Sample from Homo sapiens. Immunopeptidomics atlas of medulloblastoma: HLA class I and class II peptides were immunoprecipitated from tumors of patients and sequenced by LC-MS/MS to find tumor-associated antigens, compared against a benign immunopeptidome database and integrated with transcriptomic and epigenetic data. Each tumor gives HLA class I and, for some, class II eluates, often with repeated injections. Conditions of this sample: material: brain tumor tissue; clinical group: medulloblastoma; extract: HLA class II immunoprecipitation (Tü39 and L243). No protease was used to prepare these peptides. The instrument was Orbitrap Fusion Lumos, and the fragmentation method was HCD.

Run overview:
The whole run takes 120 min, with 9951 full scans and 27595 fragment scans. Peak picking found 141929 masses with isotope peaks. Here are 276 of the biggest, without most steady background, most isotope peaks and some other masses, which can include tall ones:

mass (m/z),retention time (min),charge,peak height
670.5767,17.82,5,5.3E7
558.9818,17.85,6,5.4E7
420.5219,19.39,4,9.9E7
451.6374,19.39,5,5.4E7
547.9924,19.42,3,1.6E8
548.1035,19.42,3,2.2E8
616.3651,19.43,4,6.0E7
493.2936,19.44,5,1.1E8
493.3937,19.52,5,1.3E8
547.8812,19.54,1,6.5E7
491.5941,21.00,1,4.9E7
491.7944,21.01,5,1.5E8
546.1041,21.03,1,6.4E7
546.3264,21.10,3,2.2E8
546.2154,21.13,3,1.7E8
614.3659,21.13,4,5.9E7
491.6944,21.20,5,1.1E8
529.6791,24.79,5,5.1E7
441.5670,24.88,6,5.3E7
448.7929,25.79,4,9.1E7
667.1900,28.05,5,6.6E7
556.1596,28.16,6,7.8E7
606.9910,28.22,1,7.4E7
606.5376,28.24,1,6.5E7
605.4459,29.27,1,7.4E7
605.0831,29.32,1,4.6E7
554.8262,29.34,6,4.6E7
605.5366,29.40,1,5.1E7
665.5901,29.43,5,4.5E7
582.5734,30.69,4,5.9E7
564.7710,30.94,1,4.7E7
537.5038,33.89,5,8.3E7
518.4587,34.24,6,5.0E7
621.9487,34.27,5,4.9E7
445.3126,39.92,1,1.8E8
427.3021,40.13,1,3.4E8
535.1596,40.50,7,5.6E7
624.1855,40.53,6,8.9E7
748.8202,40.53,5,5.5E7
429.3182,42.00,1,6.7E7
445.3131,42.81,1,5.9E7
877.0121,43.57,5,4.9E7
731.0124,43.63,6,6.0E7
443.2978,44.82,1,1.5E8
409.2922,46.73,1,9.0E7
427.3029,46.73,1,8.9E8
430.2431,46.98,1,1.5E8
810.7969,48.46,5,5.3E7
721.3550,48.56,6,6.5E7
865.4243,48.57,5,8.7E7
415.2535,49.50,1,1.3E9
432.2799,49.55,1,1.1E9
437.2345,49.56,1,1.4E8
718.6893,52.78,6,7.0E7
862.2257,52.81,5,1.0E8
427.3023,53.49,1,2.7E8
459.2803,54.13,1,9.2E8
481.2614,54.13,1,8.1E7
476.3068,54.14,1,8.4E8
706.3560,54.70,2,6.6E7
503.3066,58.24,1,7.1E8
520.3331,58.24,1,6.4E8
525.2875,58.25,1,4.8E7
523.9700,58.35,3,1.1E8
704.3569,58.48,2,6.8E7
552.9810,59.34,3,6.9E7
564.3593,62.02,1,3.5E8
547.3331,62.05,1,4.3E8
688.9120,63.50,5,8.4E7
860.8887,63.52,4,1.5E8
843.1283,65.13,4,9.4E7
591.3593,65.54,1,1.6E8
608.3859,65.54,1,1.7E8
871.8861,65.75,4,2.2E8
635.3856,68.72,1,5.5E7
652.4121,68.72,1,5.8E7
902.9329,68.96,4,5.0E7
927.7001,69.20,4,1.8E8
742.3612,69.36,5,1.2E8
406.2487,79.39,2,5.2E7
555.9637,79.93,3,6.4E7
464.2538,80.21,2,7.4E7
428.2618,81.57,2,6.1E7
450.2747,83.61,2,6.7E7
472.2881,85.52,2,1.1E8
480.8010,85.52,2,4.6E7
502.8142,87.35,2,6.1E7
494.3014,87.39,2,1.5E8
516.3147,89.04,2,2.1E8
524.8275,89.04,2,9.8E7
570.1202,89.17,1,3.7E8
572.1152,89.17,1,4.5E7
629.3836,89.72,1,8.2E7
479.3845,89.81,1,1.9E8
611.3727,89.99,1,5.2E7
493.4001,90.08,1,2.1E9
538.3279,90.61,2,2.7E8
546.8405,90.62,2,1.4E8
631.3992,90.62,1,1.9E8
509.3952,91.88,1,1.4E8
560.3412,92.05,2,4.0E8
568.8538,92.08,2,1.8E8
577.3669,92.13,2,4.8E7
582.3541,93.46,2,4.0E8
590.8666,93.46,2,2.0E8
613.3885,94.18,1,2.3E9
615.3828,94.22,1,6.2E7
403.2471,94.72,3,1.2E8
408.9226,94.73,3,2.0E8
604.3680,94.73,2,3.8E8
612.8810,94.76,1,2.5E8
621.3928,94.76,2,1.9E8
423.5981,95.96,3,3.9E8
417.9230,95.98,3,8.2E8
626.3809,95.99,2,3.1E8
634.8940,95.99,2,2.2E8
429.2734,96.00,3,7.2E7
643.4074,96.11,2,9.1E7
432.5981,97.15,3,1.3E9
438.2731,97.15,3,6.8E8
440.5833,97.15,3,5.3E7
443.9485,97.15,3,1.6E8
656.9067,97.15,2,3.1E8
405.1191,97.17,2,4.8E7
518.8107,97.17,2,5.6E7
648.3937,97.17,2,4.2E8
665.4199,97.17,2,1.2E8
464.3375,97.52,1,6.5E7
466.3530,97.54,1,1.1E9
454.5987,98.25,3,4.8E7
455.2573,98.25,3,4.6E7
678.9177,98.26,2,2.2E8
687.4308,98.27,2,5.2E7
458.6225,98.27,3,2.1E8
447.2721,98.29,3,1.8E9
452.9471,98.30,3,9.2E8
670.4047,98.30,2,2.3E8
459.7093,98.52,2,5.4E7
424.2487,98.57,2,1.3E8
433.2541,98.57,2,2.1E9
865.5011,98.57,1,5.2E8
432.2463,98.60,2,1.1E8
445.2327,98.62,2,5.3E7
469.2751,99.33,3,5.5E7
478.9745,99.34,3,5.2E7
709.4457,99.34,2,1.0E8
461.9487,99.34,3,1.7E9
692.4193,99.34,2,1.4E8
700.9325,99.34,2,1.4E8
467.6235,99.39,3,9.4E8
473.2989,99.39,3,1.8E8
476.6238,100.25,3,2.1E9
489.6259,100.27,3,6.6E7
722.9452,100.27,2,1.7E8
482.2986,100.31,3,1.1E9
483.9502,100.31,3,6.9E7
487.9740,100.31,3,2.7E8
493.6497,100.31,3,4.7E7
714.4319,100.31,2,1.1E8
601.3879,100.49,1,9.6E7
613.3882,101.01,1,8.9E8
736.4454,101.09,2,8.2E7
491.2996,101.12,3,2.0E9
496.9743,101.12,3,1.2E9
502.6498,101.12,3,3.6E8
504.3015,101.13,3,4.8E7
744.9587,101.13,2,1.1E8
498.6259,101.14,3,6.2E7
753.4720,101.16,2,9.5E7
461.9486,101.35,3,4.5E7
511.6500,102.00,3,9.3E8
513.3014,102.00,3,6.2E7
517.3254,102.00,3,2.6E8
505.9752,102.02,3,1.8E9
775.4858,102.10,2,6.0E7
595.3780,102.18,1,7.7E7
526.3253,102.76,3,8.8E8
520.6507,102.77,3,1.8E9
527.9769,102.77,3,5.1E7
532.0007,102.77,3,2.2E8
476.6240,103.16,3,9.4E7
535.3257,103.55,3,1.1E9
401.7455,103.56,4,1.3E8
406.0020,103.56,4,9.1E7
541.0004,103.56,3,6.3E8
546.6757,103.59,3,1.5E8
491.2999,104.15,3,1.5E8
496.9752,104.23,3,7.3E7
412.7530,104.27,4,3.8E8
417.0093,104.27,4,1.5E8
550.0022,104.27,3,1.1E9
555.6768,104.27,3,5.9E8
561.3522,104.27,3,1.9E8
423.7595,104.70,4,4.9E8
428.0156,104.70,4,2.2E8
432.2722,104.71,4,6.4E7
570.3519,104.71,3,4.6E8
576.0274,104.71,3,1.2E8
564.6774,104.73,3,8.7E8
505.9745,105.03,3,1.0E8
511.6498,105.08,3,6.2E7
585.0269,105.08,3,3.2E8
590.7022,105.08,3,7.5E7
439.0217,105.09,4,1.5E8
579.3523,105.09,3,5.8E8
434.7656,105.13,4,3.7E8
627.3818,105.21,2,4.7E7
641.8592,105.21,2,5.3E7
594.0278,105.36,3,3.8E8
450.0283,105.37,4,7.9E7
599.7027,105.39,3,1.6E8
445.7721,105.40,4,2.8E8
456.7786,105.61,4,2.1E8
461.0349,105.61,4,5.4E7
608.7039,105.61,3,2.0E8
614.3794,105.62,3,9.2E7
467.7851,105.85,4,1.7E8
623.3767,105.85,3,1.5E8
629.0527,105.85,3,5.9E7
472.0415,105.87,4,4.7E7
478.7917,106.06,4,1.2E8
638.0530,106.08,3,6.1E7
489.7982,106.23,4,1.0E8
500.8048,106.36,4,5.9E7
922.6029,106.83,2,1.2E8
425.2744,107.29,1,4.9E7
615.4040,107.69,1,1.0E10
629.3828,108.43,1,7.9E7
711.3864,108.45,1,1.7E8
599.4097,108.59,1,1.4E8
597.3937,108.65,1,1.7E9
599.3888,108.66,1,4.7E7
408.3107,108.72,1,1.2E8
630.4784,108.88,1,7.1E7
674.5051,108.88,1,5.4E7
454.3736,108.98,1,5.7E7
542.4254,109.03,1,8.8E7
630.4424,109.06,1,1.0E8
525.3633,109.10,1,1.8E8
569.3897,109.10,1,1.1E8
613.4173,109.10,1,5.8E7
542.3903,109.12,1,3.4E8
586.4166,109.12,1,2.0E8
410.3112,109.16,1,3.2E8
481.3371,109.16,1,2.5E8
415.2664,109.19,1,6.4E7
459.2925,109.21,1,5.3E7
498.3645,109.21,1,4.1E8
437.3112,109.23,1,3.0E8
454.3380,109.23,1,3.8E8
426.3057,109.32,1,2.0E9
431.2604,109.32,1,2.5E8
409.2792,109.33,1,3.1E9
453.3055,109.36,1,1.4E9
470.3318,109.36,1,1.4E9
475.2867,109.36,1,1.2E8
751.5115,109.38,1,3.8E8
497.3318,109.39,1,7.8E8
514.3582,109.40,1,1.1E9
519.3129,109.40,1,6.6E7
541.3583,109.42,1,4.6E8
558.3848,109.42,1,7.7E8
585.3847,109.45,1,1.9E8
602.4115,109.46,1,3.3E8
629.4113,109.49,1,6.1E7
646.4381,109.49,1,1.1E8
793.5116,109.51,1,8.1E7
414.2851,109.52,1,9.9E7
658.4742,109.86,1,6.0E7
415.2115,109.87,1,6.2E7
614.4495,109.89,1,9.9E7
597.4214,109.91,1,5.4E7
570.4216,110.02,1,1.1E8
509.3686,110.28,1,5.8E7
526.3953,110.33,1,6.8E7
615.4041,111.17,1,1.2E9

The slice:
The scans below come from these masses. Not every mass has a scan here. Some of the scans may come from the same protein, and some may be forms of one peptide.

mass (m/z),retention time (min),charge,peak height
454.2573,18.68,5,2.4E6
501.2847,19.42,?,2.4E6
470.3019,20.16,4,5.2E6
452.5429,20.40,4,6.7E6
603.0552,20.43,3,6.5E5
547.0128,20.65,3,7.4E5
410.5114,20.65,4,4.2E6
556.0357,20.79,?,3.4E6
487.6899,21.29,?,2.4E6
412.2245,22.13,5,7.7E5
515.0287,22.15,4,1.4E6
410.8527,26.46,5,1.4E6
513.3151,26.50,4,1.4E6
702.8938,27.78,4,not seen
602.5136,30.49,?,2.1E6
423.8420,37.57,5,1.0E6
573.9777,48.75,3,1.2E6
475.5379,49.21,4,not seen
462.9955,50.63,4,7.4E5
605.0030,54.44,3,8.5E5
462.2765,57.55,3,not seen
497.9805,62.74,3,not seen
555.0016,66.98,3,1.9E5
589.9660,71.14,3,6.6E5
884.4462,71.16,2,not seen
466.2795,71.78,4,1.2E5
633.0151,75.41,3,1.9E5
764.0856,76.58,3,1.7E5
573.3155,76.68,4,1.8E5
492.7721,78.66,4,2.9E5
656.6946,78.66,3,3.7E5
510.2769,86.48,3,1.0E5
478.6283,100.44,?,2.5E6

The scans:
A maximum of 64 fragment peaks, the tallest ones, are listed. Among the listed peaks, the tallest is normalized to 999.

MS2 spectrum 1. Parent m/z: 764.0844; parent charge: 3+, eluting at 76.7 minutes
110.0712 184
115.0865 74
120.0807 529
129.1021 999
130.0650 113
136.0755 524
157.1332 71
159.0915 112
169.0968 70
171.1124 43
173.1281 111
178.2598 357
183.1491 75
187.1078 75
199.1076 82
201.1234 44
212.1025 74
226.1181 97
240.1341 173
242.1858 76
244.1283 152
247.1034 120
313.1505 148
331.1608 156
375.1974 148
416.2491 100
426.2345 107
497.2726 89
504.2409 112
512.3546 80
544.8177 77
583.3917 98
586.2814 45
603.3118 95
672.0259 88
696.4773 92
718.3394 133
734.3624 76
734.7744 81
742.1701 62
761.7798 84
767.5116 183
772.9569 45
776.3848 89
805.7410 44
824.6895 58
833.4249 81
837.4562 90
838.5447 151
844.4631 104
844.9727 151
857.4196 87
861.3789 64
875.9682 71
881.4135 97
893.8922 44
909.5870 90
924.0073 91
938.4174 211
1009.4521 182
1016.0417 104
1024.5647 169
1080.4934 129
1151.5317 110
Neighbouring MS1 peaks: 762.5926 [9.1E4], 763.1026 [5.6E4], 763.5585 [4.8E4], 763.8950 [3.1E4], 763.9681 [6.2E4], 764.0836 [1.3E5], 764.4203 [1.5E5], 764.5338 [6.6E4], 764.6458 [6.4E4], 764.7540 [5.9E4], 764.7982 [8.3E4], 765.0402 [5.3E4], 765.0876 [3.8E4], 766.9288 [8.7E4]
Candidate peptides:
- SGVSLAALKKALAAAGYDVEKNN: 0.99
Fragment matches: 136.0755 Imm-Y; 226.1181 b3-H2O; 244.1283 b3; 247.1034 y2; 313.1505 b4-H2O; 331.1608 b4; 375.1974 y3; 426.2345 b5-H2O; 497.2726 b6-H2O; 504.2409 y4; 586.2814 y5-NH3; 603.3118 y5; 718.3394 y6; 844.4631 b18^2+; 881.4135 y7; 924.0073 y18^2+; 938.4174 y8; 1009.4521 y9; 1080.4934 y10; 1151.5317 y11

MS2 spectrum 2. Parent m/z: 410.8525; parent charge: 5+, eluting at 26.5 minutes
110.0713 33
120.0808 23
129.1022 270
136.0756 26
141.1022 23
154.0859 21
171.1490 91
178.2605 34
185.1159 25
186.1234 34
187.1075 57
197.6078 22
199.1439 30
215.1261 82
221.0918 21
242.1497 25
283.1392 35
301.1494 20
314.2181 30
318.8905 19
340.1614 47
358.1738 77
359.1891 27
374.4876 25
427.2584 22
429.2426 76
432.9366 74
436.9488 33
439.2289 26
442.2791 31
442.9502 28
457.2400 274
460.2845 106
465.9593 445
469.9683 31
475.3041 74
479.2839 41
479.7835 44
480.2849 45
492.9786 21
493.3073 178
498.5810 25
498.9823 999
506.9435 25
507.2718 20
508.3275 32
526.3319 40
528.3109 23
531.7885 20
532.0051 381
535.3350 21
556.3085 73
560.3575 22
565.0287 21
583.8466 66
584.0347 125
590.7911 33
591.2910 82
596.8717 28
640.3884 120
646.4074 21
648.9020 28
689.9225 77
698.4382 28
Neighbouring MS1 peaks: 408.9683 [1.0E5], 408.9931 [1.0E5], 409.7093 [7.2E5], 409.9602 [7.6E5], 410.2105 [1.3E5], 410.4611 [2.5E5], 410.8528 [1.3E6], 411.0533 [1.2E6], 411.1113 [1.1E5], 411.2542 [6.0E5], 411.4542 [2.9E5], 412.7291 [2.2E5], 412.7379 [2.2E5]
Candidate peptides:
- DGKGVVVVIKRRSGQRKPA: 0.90
Fragment matches: 171.1490 int VV-CO; 186.1234 int GK; 187.1075 y2; 199.1439 int VV; 283.1392 b3-H2O; 301.1494 b3; 340.1614 b4-H2O; 358.1738 b4; 429.2426 a5; 432.9366 y11^3+; 439.2289 b5-H2O; 457.2400 b5; 465.9593 y12^3+; 498.9823 y13^3+; 528.3109 y9^2+; 532.0051 y14^3+; 556.3085 b6; 565.0287 y15^3+; 583.8466 y10-NH3^2+; 584.0347 y16^3+; 640.3884 y11-NH3^2+; 648.9020 y11^2+; 689.9225 y12-NH3^2+; 698.4382 y12^2+

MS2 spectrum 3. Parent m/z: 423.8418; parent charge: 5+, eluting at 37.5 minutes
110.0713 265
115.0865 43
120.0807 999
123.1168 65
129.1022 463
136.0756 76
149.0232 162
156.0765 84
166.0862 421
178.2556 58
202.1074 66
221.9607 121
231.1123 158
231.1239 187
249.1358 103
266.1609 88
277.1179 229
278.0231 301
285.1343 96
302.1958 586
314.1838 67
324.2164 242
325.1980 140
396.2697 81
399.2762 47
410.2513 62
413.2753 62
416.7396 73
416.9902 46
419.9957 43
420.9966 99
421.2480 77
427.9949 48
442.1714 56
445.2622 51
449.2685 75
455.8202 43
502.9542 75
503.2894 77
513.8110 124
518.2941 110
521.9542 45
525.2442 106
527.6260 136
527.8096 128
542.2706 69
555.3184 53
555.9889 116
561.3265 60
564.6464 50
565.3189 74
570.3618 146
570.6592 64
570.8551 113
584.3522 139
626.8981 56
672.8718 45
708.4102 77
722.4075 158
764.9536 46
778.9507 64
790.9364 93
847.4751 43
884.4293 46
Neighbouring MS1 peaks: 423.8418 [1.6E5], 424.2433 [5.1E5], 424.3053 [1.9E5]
Candidate peptides:
- KHFELGGDKKRKGQVIQF: 0.60
- anything else: 0.40
Fragment matches: 110.0713 Imm-H; 120.0807 Imm-F; 166.0862 y1; 249.1358 b2-NH3; 266.1609 b2; 277.1179 y2-NH3; 314.1838 int KGQ; 525.2442 b4-NH3; 542.2706 b4; 722.4075 y13-NH3^2+; 778.9507 y14-NH3^2+; 884.4293 b8

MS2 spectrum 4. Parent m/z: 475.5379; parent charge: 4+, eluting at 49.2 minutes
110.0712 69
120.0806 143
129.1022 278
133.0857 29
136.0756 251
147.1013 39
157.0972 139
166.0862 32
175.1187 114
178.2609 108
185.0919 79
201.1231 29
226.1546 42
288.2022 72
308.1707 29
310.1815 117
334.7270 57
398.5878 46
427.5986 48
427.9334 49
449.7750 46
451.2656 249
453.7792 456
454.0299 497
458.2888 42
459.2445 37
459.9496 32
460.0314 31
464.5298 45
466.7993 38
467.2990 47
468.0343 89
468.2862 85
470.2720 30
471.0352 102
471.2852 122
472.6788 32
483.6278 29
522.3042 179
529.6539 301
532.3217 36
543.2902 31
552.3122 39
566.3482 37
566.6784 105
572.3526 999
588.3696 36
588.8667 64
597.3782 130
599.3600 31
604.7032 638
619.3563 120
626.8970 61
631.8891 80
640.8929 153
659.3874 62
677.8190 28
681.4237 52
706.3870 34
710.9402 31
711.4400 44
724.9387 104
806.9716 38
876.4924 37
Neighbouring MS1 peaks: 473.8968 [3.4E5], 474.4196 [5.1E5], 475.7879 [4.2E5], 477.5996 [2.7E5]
Candidate peptides:
- SPKLRTLARGLSPAYLR: 0.99
Fragment matches: 136.0756 Imm-Y; 157.0972 b3^2+; 175.1187 y1; 185.0919 b2; 201.1231 int LS; 226.1546 int PK; 288.2022 y2; 310.1815 y5^2+; 398.5878 b11^3+; 427.5986 b12^3+; 427.9334 b12^3+ iso1; 451.2656 y3; 453.7792 y16^4+; 454.0299 y16^4+ iso1; 459.9496 b13^3+; 471.0352 parent-H2O^4+; 471.2852 parent-NH3^4+; 483.6278 b14^3+; 522.3042 y4; 529.6539 y14^3+; 532.3217 b10-NH3^2+; 572.3526 y15^3+; 588.3696 b11-H2O^2+; 588.8667 b11-NH3^2+; 597.3782 b11^2+; 604.7032 y16^3+; 619.3563 y5; 631.8891 b12-H2O^2+; 640.8929 b12^2+; 659.3874 y12^2+; 706.3870 y6; 724.9387 b14^2+; 876.4924 y8

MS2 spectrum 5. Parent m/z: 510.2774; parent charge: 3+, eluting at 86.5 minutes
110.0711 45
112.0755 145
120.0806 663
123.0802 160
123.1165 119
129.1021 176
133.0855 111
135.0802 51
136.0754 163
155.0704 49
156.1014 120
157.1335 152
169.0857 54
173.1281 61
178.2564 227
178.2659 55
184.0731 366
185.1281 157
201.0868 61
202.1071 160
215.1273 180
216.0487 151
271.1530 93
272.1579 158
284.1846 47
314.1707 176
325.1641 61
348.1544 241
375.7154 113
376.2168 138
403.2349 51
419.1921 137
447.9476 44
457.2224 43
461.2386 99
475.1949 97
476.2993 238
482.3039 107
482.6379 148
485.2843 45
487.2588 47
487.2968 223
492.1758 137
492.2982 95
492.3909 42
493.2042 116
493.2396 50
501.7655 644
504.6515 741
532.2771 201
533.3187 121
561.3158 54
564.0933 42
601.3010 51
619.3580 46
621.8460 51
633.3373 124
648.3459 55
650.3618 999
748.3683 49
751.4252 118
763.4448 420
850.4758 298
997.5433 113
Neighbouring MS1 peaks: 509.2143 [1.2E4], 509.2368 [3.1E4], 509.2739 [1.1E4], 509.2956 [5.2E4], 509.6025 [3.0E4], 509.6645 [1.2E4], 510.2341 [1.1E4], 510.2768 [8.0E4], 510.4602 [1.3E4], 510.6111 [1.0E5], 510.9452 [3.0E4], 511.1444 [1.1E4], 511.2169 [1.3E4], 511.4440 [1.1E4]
Candidate peptides:
- LAEFAFSLYRQLA: 0.99
Fragment matches: 120.0806 Imm-F; 136.0754 Imm-Y; 157.1335 a2; 185.1281 b2; 314.1707 b3; 348.1544 int AEF; 419.1921 int AEFA; 461.2386 b4; 487.2968 y4; 532.2771 b5; 561.3158 int LYRQ; 633.3373 y5-NH3; 650.3618 y5; 748.3683 b7-H2O; 763.4448 y6; 850.4758 y7; 997.5433 y8

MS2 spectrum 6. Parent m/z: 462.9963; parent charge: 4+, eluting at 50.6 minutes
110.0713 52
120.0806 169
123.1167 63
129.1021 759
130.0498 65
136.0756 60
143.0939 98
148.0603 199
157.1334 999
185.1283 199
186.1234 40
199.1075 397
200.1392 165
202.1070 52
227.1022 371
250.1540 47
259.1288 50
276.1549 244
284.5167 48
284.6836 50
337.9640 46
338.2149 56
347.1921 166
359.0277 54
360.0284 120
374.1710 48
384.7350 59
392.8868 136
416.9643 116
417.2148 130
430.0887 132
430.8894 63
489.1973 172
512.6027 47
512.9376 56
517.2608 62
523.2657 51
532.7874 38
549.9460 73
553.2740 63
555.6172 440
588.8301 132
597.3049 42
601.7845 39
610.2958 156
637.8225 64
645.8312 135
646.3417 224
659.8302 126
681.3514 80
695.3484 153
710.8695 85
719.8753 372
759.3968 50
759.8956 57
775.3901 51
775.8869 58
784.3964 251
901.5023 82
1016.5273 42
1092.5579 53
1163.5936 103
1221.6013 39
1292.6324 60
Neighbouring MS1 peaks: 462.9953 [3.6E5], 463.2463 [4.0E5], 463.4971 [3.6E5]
Candidate peptides:
- ALPEFDGKRFQNVAKE: 0.99
Fragment matches: 120.0806 Imm-F; 130.0498 y1-H2O; 148.0603 y1; 157.1334 a2; 185.1283 b2; 186.1234 int GK; 199.1075 int PE-CO; 200.1392 int AK; 227.1022 int PE; 259.1288 y2-NH3; 276.1549 y2; 347.1921 y3; 374.1710 int PEF; 392.8868 y10^3+; 416.9643 y14^4+; 417.2148 y14^4+ iso1; 489.1973 int PEFD; 523.2657 y13^3+; 555.6172 y14^3+; 588.8301 y10^2+; 637.8225 y11-NH3^2+; 646.3417 y11^2+; 710.8695 y12-H2O^2+; 719.8753 y12^2+; 775.3901 y13-H2O^2+; 775.8869 y13-NH3^2+; 784.3964 y13^2+

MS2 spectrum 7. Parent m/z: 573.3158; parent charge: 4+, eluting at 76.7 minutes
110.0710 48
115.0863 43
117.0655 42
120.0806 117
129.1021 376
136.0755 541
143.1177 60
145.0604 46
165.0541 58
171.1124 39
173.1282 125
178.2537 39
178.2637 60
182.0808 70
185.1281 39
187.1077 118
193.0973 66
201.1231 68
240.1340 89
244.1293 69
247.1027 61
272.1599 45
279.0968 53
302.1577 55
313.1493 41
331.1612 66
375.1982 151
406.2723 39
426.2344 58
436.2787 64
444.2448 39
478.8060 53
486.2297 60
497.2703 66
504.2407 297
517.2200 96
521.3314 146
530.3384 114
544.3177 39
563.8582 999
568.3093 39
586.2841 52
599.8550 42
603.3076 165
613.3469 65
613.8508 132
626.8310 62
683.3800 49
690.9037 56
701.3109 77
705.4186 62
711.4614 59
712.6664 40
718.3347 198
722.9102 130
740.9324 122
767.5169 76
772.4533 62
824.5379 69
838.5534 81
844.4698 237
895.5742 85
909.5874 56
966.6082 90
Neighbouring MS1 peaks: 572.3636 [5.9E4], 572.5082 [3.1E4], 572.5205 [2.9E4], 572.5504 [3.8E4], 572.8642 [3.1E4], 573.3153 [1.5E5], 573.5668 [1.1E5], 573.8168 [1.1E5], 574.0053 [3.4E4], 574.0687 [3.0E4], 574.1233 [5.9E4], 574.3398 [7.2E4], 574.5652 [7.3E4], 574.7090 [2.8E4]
The same neutral mass as scan 1, at another charge and at about the same time. The peaks in common include that scan's b3, b4, b18^2+, y2, y3, y4, y5 and y6.
Candidate peptides:
- SGVSLAALKKALAAAGYDVEKNN: 0.90
Fragment matches: 117.0655 a2; 136.0755 Imm-Y; 145.0604 b2; 244.1293 b3; 247.1027 y2; 272.1599 int SLA; 302.1577 y5^2+; 313.1493 b4-H2O; 331.1612 b4; 375.1982 y3; 426.2344 b5-H2O; 444.2448 b5; 486.2297 y4-H2O; 497.2703 b6-H2O; 504.2407 y4; 568.3093 b7-H2O; 586.2841 y5-NH3; 603.3076 y5; 701.3109 y6-NH3; 705.4186 b16^2+; 718.3347 y6; 844.4698 b18^2+

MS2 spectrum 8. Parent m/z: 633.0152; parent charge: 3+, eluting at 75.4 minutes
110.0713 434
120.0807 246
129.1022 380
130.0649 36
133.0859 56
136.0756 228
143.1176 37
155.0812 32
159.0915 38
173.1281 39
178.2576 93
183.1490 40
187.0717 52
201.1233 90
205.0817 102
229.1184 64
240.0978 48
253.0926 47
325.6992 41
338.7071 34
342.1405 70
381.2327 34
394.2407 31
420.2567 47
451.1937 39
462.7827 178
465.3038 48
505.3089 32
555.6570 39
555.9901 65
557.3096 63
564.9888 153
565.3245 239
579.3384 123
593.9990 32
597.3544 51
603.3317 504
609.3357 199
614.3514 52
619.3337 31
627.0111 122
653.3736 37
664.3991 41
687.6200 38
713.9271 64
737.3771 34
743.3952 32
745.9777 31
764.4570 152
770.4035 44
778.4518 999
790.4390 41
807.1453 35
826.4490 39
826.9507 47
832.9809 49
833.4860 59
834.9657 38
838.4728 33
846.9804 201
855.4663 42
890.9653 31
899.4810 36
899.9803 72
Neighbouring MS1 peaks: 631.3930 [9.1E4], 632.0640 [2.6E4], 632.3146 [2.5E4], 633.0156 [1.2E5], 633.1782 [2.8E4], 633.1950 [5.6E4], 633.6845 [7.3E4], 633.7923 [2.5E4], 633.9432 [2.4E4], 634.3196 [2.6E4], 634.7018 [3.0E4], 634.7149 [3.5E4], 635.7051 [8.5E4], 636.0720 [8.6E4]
Candidate peptides:
- VEYIRALQRLLAEHDA: 0.90
Fragment matches: 110.0713 Imm-H; 136.0756 Imm-Y; 187.0717 y2-H2O; 201.1233 a2; 205.0817 y2; 229.1184 b2; 253.0926 int HD; 342.1405 y3; 565.3245 b9^2+; 627.0111 parent-H2O^3+; 713.9271 b12^2+; 778.4518 b13^2+; 826.4490 y14-NH3^2+; 826.9507 y14-NH3^2+ iso1; 834.9657 y14^2+; 838.4728 b14-NH3^2+; 846.9804 b14^2+; 890.9653 y15-NH3^2+; 899.4810 y15^2+; 899.9803 y15^2+ iso1

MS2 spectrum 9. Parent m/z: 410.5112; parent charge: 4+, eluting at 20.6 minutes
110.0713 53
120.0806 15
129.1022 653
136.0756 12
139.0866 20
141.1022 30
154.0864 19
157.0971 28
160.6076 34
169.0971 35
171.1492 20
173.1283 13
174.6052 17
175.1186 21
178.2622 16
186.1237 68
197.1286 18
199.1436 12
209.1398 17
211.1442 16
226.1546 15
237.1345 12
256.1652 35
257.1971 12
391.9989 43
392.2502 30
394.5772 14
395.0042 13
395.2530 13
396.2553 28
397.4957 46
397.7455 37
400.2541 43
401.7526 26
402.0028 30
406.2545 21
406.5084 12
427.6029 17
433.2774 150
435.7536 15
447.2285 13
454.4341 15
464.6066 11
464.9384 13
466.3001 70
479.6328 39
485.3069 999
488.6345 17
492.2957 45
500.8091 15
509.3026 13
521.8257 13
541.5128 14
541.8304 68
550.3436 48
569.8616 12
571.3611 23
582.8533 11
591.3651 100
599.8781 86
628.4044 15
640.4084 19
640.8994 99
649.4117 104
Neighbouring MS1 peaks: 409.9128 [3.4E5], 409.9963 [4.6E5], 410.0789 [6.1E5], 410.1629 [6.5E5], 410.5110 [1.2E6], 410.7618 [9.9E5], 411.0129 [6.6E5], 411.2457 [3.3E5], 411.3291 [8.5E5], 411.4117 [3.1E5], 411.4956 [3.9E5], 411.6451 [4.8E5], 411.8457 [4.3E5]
Candidate peptides:
- GKGVVVVIKRRSGQR: 0.99
Fragment matches: 129.1022 int GV-CO; 157.0971 int GV; 169.0971 b2-NH3; 171.1492 int VV-CO; 175.1186 y1; 186.1237 b2; 199.1436 int VV; 256.1652 int GVV; 396.2553 y14^4+; 400.2541 y10^3+; 406.2545 parent-NH3^4+; 406.5084 parent-NH3^4+ iso1; 433.2774 y11^3+; 435.7536 y7-NH3^2+; 447.2285 y4; 466.3001 y12^3+; 485.3069 y13^3+; 492.2957 y8-NH3^2+; 500.8091 y8^2+; 541.8304 y9-NH3^2+; 550.3436 y9^2+; 591.3651 y10-NH3^2+; 599.8781 y10^2+; 640.8994 y11-NH3^2+; 649.4117 y11^2+

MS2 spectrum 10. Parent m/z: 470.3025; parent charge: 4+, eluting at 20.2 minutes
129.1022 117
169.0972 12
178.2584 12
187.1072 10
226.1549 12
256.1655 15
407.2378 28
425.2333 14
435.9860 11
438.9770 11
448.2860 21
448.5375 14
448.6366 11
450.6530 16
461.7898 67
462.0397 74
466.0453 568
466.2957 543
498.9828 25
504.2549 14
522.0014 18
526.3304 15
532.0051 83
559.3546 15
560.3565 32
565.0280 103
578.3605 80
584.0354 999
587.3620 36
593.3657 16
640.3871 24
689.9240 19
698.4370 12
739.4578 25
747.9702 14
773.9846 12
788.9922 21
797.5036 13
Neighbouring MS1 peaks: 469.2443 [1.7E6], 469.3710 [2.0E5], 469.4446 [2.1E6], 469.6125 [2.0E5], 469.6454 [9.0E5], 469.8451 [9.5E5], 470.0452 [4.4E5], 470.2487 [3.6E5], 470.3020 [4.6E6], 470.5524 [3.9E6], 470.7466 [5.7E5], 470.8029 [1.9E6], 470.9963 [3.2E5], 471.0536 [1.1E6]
Against scan 2, this peptide measures about 172.05 Da lighter. Shared peaks include scan 2's y2, y12^2+, y13^3+, y14^3+, y15^3+ and y16^3+.
Candidate peptides:
- KGVVVVIKRRSGQRKPA: 0.90
Fragment matches: 169.0972 b2-NH3; 187.1072 y2; 226.1549 int KP; 256.1655 int GVV; 466.0453 parent-NH3^4+; 466.2957 parent-NH3^4+ iso1; 498.9828 y13^3+; 522.0014 b14^3+; 532.0051 y14^3+; 565.0280 y15^3+; 584.0354 y16^3+; 640.3871 y11-NH3^2+; 689.9240 y12-NH3^2+; 698.4370 y12^2+; 739.4578 y13-NH3^2+; 747.9702 y13^2+; 773.9846 b14-NH3^2+; 788.9922 y14-NH3^2+; 797.5036 y14^2+

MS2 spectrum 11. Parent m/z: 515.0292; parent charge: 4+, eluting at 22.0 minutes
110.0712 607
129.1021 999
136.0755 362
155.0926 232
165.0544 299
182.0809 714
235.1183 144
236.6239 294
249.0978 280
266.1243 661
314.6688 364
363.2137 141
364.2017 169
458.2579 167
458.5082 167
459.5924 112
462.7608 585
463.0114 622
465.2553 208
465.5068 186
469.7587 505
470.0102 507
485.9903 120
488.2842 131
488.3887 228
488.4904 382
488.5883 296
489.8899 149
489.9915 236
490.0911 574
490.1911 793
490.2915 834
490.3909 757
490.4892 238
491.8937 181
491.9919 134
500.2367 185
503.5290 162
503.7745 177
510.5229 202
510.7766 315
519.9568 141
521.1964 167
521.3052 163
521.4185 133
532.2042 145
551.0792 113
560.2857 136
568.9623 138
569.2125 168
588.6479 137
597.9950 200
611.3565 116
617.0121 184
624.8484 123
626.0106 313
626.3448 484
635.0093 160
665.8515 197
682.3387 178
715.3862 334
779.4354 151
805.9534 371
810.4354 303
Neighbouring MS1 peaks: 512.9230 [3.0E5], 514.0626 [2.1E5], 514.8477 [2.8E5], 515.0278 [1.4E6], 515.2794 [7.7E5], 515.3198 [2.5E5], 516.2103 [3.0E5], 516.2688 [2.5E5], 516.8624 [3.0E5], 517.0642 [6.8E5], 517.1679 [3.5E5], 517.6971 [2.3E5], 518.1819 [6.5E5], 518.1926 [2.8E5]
Candidate peptides:
- HQPHKVTQYKKGKDSLY: 0.99
Fragment matches: 110.0712 Imm-H; 136.0755 Imm-Y; 182.0809 y1; 249.0978 b2-NH3; 266.1243 b2; 314.6688 b5^2+; 363.2137 int PHK; 364.2017 b6^2+; 500.2367 b4; 510.5229 parent-H2O^4+; 510.7766 parent-H2O^4+ iso1; 519.9568 y13^3+; 560.2857 b9^2+; 597.9950 y15^3+; 626.0106 b16^3+; 626.3448 b16^3+ iso1; 665.8515 y11^2+; 682.3387 y6; 715.3862 y12^2+; 779.4354 y13^2+; 810.4354 y7

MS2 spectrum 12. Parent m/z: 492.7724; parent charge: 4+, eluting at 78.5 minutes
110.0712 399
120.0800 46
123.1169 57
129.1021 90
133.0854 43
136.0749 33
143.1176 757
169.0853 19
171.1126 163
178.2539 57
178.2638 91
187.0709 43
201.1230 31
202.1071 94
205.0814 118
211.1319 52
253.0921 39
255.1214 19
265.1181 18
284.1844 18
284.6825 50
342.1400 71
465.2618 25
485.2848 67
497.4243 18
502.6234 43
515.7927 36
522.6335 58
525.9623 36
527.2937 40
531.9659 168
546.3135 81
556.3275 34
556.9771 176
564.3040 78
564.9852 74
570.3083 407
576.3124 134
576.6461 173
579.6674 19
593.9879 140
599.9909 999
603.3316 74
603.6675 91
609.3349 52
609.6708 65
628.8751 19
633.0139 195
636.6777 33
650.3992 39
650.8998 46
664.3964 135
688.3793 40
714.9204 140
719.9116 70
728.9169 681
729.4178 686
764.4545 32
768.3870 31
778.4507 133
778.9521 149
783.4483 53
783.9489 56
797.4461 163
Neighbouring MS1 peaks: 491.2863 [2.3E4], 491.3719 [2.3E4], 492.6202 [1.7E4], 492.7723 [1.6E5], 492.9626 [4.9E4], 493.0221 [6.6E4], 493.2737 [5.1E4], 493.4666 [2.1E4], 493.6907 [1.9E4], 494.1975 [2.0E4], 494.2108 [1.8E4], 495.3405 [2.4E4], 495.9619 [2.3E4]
Candidate peptides:
- AVEYIRALQRLLAEHDA: 0.99
Fragment matches: 110.0712 Imm-H; 136.0749 Imm-Y; 143.1176 a2; 171.1126 b2; 187.0709 y2-H2O; 205.0814 y2; 342.1400 y3; 502.6234 y13^3+; 556.9771 y14^3+; 599.9909 y15^3+; 633.0139 y16^3+; 688.3793 y12-NH3^2+; 768.3870 y7

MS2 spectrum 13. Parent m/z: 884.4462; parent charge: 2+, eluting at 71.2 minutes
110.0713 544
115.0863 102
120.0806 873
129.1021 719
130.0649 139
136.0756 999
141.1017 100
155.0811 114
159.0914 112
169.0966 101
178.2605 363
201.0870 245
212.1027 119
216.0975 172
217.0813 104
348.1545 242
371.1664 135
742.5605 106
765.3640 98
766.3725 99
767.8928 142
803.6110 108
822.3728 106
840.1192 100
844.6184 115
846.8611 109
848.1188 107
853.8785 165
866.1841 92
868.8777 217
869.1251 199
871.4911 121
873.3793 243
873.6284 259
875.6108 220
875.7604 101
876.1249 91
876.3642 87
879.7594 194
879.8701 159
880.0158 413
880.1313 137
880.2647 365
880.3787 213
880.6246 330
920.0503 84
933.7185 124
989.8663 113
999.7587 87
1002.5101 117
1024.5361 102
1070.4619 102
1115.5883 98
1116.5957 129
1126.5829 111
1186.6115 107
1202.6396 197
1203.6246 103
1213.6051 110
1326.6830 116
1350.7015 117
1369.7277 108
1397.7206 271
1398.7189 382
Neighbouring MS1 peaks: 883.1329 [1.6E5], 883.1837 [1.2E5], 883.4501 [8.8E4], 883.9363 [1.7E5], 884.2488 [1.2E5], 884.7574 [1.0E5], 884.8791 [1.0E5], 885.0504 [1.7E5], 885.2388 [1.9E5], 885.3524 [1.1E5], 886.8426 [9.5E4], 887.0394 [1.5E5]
Candidate peptides:
- AEFAFSLYRQLAHQS: 0.99
Fragment matches: 110.0713 Imm-H; 120.0806 Imm-F; 136.0756 Imm-Y; 201.0870 b2; 216.0975 y2-H2O; 217.0813 y2-NH3; 348.1545 b3; 371.1664 y3; 766.3725 b7; 767.8928 b13^2+; 1002.5101 y8; 1115.5883 y9; 1116.5957 y9 iso1; 1213.6051 b10; 1326.6830 b11; 1369.7277 a12; 1397.7206 b12; 1398.7189 b12 iso1

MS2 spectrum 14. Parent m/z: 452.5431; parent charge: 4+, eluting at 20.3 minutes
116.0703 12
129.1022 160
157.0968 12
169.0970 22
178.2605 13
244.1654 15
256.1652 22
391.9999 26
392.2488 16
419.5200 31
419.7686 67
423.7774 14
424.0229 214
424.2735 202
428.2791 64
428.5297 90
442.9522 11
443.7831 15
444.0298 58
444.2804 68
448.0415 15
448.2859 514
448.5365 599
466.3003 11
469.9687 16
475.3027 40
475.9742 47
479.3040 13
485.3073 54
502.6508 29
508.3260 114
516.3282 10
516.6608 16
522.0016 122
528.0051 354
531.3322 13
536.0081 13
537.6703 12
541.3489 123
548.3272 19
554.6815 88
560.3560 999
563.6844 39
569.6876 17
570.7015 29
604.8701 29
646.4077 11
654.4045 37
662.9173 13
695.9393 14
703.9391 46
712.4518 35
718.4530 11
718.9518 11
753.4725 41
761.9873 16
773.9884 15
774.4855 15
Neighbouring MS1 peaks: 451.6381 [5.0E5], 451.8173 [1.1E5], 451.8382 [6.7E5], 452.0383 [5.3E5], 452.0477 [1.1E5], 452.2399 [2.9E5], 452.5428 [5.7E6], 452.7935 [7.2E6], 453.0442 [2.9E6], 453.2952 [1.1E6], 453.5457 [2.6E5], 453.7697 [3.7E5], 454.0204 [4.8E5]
Compared with scan 10, this peptide measures about 71.04 Da lighter. Recurring here: scan 10's b14^3+. Moved by the same mass, divided by the ion's charge: that scan's y2 to 116.0703 (y1 here), y12^2+ to 662.9173 (y11^2+ here), y13^2+ to 712.4518 (y12^2+ here), y13^3+ to 475.3027 (y12^3+ here), y14^2+ to 761.9873 (y13^2+ here).
Candidate peptides:
- KGVVVVIKRRSGQRKP: 0.99
Fragment matches: 116.0703 y1; 129.1022 int GV-CO; 157.0968 int GV; 169.0970 b2-NH3; 244.1654 y2; 256.1652 int GVV; 448.0415 parent-H2O^4+; 448.2859 parent-NH3^4+; 448.5365 parent-NH3^4+ iso1; 466.3003 b5-NH3; 469.9687 b13^3+; 475.3027 y12^3+; 508.3260 y13^3+; 522.0016 b14^3+; 541.3489 y14^3+; 548.3272 y9-NH3^2+; 560.3560 y15^3+; 604.8701 y10-NH3^2+; 654.4045 y11-NH3^2+; 662.9173 y11^2+; 695.9393 b13-NH3^2+; 703.9391 y12-NH3^2+; 712.4518 y12^2+; 753.4725 y13-NH3^2+; 761.9873 y13^2+; 773.9884 b14-NH3^2+; 774.4855 b14-NH3^2+ iso1

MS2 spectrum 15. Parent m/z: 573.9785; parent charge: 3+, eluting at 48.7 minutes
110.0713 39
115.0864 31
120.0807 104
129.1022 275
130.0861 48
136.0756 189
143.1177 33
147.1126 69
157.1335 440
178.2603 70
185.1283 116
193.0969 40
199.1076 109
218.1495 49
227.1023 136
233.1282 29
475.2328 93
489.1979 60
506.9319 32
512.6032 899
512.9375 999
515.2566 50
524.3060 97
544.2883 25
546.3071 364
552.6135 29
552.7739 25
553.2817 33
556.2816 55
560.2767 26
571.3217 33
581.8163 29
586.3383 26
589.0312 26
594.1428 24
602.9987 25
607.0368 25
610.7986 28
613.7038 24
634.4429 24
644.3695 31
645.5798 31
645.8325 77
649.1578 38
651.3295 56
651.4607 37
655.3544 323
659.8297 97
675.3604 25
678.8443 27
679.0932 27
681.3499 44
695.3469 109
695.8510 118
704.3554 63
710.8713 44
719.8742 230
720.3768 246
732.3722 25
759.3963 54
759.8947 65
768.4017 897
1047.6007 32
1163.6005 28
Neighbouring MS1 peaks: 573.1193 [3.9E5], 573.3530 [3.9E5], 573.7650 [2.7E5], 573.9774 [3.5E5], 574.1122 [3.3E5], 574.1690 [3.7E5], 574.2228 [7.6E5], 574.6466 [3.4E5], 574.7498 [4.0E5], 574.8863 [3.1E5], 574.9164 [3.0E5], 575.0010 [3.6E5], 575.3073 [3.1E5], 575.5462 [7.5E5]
Relative to scan 6, this peptide measures about 129.04 Da lighter. Recurring here: that scan's b2. Shifted by that mass, divided by the ion's charge: that scan's y2 to 147.1126 (y1 here), y3 to 218.1495 (y2 here), y10^2+ to 524.3060 (y9^2+ here), y11^2+ to 581.8163 (y10^2+ here), y12^2+ to 655.3544 (y11^2+ here).
Candidate peptides:
- ALPEFDGKRFQNVAK: 0.99
Fragment matches: 120.0807 Imm-F; 129.1022 y1-H2O; 130.0861 y1-NH3; 147.1126 y1; 157.1335 a2; 185.1283 b2; 218.1495 y2; 489.1979 int PEFD; 512.6032 y13^3+; 512.9375 y13^3+ iso1; 524.3060 y9^2+; 581.8163 y10^2+; 655.3544 y11^2+; 710.8713 y12-H2O^2+; 719.8742 y12^2+; 720.3768 y12^2+ iso1; 759.3963 y13-H2O^2+; 759.8947 y13-NH3^2+; 768.4017 y13^2+; 1047.6007 y9

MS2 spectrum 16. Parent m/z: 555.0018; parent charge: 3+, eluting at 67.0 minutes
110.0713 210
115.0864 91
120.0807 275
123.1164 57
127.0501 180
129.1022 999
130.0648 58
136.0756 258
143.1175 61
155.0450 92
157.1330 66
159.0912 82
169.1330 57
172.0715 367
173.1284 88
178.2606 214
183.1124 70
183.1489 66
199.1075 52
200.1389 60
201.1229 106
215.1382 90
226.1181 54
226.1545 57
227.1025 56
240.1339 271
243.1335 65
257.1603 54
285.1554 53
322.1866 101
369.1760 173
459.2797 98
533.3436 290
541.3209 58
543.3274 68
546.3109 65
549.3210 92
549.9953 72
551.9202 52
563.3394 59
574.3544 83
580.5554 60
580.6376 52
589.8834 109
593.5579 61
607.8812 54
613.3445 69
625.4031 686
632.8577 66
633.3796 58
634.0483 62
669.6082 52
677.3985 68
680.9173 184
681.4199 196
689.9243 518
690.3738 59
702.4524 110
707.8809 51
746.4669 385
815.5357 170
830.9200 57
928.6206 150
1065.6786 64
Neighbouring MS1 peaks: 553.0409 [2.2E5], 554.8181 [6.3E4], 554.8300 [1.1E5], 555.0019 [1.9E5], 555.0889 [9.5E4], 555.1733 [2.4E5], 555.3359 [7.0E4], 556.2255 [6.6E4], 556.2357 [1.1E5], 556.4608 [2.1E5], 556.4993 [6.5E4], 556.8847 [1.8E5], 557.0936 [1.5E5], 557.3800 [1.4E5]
Candidate peptides:
- GNLEAIHIIKKLGGSL: 0.99
Fragment matches: 110.0713 Imm-H; 155.0450 b2-NH3; 172.0715 b2; 201.1229 y2-H2O; 215.1382 int LE-CO; 243.1335 int LE; 257.1603 a3; 285.1554 b3; 322.1866 int AIH; 533.3436 y10^2+; 549.3210 parent-NH3^3+; 574.3544 y6; 589.8834 y11^2+; 625.4031 y12^2+; 680.9173 y13-H2O^2+; 681.4199 y13-H2O^2+ iso1; 689.9243 y13^2+; 702.4524 y7; 746.4669 y14^2+; 815.5357 y8; 928.6206 y9; 1065.6786 y10

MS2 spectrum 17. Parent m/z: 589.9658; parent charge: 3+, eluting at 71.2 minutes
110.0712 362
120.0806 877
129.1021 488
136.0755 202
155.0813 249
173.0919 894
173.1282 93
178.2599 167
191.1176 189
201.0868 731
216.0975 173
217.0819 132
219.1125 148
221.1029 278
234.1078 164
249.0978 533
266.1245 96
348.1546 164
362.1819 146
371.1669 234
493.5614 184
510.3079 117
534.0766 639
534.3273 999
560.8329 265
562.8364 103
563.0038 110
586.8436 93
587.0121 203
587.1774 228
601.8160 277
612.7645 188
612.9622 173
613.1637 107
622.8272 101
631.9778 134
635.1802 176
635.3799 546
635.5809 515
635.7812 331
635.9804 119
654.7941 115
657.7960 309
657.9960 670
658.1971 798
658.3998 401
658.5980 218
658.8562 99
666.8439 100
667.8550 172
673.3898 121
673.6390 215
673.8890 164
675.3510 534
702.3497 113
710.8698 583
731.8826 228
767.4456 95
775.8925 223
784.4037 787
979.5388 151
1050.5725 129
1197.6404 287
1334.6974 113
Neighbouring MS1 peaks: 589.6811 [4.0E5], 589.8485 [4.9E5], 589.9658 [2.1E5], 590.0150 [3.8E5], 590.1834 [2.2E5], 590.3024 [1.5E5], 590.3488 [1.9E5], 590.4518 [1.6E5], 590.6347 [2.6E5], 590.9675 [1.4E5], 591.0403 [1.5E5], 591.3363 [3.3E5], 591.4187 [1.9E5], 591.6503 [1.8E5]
Same neutral mass as scan 13, in a different charge state and at about the same time. The peaks in common include that scan's b2, b3 and y3.
Candidate peptides:
- AEFAFSLYRQLAHQS: 0.90
Fragment matches: 110.0712 Imm-H; 120.0806 Imm-F; 136.0755 Imm-Y; 173.0919 a2; 201.0868 b2; 216.0975 y2-H2O; 217.0819 y2-NH3; 234.1078 y2; 348.1546 b3; 371.1669 y3; 601.8160 y10^2+; 666.8439 y11-NH3^2+; 675.3510 y11^2+; 702.3497 y12-NH3^2+; 710.8698 y12^2+; 775.8925 y13-NH3^2+; 784.4037 y13^2+

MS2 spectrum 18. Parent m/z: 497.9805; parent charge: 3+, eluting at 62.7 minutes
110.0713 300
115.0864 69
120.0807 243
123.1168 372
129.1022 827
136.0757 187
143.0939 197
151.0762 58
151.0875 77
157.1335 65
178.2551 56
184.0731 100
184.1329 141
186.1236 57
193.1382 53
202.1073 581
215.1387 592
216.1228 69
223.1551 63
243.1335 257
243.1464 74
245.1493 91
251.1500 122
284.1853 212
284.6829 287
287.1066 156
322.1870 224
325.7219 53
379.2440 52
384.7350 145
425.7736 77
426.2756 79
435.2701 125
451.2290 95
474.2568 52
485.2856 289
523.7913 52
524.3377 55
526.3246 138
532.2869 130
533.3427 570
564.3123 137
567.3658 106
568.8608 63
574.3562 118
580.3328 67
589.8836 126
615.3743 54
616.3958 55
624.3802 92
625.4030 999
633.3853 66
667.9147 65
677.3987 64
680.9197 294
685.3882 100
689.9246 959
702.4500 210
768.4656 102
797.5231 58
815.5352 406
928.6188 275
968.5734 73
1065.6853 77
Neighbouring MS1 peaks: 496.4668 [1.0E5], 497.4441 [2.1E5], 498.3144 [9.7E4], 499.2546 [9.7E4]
Compared with scan 16, the neutral mass is about 171.06 Da lighter. The peaks in common include that scan's y7, y8, y9, y10, y10^2+, y11^2+, y12^2+ and y13^2+.
Candidate peptides:
- LEAIHIIKKLGGSL: 0.99
Fragment matches: 110.0713 Imm-H; 215.1387 a2; 223.1551 int IH-CO; 243.1335 b2; 251.1500 int IH; 322.1870 int AIH; 435.2701 int AIHI; 451.2290 int EAIH; 524.3377 y10-H2O^2+; 533.3427 y10^2+; 564.3123 b5; 574.3562 y6; 589.8836 y11^2+; 616.3958 y12-H2O^2+; 625.4030 y12^2+; 677.3987 b6; 680.9197 b13^2+; 689.9246 y13^2+; 702.4500 y7; 797.5231 y8-H2O; 815.5352 y8; 928.6188 y9; 1065.6853 y10

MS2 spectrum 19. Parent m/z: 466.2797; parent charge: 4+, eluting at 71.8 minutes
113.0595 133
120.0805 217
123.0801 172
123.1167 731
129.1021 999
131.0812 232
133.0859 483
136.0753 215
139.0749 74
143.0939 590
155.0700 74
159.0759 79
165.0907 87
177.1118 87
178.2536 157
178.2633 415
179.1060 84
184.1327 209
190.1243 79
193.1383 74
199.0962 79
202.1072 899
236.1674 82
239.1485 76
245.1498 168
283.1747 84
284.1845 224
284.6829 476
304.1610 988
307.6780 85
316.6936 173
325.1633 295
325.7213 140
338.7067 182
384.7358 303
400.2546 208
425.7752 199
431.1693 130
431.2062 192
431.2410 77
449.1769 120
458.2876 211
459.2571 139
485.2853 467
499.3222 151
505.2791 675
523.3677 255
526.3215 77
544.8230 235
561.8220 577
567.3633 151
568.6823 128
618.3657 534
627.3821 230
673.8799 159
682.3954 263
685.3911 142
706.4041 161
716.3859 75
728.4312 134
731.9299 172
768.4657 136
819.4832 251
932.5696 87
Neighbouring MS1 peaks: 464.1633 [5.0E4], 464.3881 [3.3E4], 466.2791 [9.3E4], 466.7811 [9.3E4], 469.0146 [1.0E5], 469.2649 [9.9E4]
Candidate peptides:
- SAKLVQILHRLLADER: 0.99
Fragment matches: 131.0812 a2; 159.0759 b2; 304.1610 y2; 400.2546 b4; 499.3222 b5; 505.2791 y8^2+; 561.8220 y9^2+; 568.6823 y14^3+; 618.3657 y10^2+; 627.3821 b6; 673.8799 y11-NH3^2+; 682.3954 y11^2+; 716.3859 y6; 731.9299 y12^2+

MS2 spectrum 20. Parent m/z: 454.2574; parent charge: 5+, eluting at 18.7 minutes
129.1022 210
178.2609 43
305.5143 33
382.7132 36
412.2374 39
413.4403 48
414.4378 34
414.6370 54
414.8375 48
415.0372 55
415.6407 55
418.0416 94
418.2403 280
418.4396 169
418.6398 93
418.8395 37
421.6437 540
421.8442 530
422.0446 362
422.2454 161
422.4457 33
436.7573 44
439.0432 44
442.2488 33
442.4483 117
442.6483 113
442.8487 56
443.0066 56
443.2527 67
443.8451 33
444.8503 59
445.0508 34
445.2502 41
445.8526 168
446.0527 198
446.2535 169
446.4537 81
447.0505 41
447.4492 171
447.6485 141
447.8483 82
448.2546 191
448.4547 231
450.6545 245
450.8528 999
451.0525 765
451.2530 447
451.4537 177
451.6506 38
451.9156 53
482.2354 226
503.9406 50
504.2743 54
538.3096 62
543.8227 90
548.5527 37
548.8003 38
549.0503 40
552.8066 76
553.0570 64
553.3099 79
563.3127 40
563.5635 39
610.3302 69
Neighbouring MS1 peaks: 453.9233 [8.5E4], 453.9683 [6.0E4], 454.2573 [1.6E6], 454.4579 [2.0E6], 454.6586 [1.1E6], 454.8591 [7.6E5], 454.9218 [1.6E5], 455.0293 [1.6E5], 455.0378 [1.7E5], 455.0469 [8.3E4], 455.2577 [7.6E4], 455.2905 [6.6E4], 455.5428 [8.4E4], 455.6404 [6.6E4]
Candidate peptides:
- RSRSASLRRSRSGSIKGSRY: 0.60
- anything else: 0.40
Fragment matches: 305.5143 b8^3+; 450.6545 parent-H2O^5+; 450.8528 parent-NH3^5+; 451.0525 parent-NH3^5+ iso1; 451.2530 parent-NH3^5+ iso2; 451.4537 parent-NH3^5+ iso3; 451.9156 y12^3+; 482.2354 y4; 553.3099 b15^3+; 610.3302 y5

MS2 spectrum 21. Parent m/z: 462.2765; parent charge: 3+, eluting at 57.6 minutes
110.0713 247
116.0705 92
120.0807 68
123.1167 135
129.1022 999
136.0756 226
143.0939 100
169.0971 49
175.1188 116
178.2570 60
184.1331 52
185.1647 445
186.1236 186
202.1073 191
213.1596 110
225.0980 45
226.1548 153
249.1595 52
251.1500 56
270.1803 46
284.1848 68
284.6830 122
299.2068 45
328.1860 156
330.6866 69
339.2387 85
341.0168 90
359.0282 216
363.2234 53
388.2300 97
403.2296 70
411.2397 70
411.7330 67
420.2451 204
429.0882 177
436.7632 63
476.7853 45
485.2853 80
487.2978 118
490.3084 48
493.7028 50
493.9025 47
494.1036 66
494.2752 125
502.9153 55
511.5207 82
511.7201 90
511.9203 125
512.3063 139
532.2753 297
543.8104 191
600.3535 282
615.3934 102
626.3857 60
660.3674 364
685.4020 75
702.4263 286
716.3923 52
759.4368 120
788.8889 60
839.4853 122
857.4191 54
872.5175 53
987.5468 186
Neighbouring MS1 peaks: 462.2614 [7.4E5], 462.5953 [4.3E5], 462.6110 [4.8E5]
Candidate peptides:
- GKIVDLVKELDR: 0.99
Fragment matches: 169.0971 b2-NH3; 175.1188 y1; 186.1236 b2; 299.2068 b3; 328.1860 int IVD; 330.6866 y5^2+; 403.2296 y3; 436.7632 y7^2+; 494.2752 y8^2+; 532.2753 y4; 543.8104 y9^2+; 600.3535 y10^2+; 626.3857 b6; 660.3674 y5; 759.4368 y6; 872.5175 y7; 987.5468 y8

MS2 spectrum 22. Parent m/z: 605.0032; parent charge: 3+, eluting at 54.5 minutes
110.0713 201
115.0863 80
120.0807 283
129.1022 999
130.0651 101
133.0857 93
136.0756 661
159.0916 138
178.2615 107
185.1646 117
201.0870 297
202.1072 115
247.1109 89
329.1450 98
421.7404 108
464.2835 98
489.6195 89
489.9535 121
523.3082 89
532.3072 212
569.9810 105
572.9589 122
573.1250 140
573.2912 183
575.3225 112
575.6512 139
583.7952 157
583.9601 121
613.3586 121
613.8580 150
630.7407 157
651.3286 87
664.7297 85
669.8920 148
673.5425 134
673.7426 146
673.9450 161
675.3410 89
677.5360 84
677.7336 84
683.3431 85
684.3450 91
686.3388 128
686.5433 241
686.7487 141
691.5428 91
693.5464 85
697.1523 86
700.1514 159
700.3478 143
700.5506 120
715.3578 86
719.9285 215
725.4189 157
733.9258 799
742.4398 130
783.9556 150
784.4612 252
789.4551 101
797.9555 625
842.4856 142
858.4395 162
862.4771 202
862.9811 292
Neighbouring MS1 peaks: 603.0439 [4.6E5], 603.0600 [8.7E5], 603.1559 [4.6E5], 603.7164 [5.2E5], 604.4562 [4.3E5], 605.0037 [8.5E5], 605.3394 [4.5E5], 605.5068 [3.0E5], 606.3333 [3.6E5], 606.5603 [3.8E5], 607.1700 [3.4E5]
Candidate peptides:
- KDRIISEINRLQQEA: 0.99
Fragment matches: 201.0870 y2-H2O; 329.1450 y3-H2O; 421.7404 b7^2+; 613.3586 b10^2+; 613.8580 b10^2+ iso1; 669.8920 b11^2+; 725.4189 b12-NH3^2+; 733.9258 b12^2+; 789.4551 b13-NH3^2+; 797.9555 b13^2+; 842.4856 b7; 858.4395 y7; 862.4771 b14^2+; 862.9811 b14^2+ iso1

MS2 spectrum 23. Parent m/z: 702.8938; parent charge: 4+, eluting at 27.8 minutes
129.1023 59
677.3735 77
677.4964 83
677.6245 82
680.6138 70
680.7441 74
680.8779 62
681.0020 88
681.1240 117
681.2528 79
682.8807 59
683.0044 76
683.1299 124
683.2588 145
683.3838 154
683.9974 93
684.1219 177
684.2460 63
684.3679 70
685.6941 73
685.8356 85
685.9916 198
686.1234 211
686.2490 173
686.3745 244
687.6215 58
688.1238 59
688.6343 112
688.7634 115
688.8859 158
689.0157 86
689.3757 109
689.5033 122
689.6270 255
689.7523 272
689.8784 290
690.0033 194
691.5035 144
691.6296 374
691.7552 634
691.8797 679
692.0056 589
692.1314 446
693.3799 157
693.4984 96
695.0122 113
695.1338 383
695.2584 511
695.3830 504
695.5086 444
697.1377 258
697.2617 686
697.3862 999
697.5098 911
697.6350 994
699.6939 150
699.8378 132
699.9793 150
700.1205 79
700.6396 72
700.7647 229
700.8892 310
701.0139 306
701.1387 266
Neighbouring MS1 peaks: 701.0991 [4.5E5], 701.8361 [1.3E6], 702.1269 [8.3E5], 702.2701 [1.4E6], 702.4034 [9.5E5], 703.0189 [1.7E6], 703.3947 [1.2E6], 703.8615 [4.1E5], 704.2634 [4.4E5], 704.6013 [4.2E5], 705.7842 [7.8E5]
Candidate peptides: no peptide assigned

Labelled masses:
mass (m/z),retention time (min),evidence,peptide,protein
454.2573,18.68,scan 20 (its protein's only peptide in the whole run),RSRSASLRRSRSGSIKGSRY (uncertain),"SRSF7, if the peptide is right (rests on one peptide)"
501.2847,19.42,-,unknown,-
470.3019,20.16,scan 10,KGVVVVIKRRSGQRKPA,RPL28
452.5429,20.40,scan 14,KGVVVVIKRRSGQRKP,RPL28
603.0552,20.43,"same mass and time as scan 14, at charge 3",KGVVVVIKRRSGQRKP,RPL28
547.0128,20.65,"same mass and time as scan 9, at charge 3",GKGVVVVIKRRSGQR,RPL28
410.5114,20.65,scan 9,GKGVVVVIKRRSGQR,RPL28
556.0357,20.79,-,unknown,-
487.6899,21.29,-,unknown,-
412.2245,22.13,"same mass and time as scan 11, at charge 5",HQPHKVTQYKKGKDSLY,RPL36A (or a close relative)
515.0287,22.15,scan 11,HQPHKVTQYKKGKDSLY,RPL36A (or a close relative)
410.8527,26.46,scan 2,DGKGVVVVIKRRSGQRKPA,RPL28
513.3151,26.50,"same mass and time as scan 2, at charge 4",DGKGVVVVIKRRSGQRKPA,RPL28
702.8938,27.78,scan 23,unknown,-
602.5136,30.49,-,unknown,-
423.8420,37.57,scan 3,KHFELGGDKKRKGQVIQF (uncertain),"RPL36A (or a close relative), if the peptide is right"
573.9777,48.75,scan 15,ALPEFDGKRFQNVAK,HSP90B2P (or a close relative)
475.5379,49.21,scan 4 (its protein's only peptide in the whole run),SPKLRTLARGLSPAYLR,HPSE (rests on one peptide)
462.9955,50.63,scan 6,ALPEFDGKRFQNVAKE,HSP90B2P (or a close relative)
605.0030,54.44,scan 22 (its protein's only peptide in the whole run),KDRIISEINRLQQEA,EMILIN1 (rests on one peptide)
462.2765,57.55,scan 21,GKIVDLVKELDR,SERPINA1
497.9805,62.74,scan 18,LEAIHIIKKLGGSL,CCT2
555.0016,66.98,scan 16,GNLEAIHIIKKLGGSL,CCT2
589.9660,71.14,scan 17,AEFAFSLYRQLAHQS,SERPINA1
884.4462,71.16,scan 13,AEFAFSLYRQLAHQS,SERPINA1
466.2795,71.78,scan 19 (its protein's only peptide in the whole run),SAKLVQILHRLLADER,RAP1GDS1 (rests on one peptide)
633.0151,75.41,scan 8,VEYIRALQRLLAEHDA,ASCL2
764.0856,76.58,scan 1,SGVSLAALKKALAAAGYDVEKNN,H1-4 (or a close relative)
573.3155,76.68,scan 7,SGVSLAALKKALAAAGYDVEKNN,H1-4 (or a close relative)
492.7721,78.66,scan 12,AVEYIRALQRLLAEHDA,ASCL2
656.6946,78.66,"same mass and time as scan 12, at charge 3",AVEYIRALQRLLAEHDA,ASCL2
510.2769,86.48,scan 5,LAEFAFSLYRQLA,SERPINA1
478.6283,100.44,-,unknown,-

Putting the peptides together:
- Scans 2, 9, 10 and 14: 4 peptides of Large ribosomal subunit protein eL28 (RPL28, P46779). These scans cover residues 56-74 of its 137 residues.
- Scans 5, 13, 17 and 21: 3 peptides of Alpha-1-antitrypsin (SERPINA1, P01009). These scans cover residues 54-69 and 191-202 of its 418 residues.
- Scans 6 and 15: 2 peptides of Putative endoplasmin-like protein (HSP90B2P, Q58FF3). These scans cover residues 218-233 of its 399 residues. Each could also come from a close relative.
- Scans 8 and 12: 2 peptides of Achaete-scute homolog 2 (ASCL2, Q99929). These scans cover residues 95-111 of its 193 residues.
- Scans 16 and 18: 2 peptides of T-complex protein 1 subunit beta (CCT2, P78371). These scans cover residues 194-209 of its 535 residues.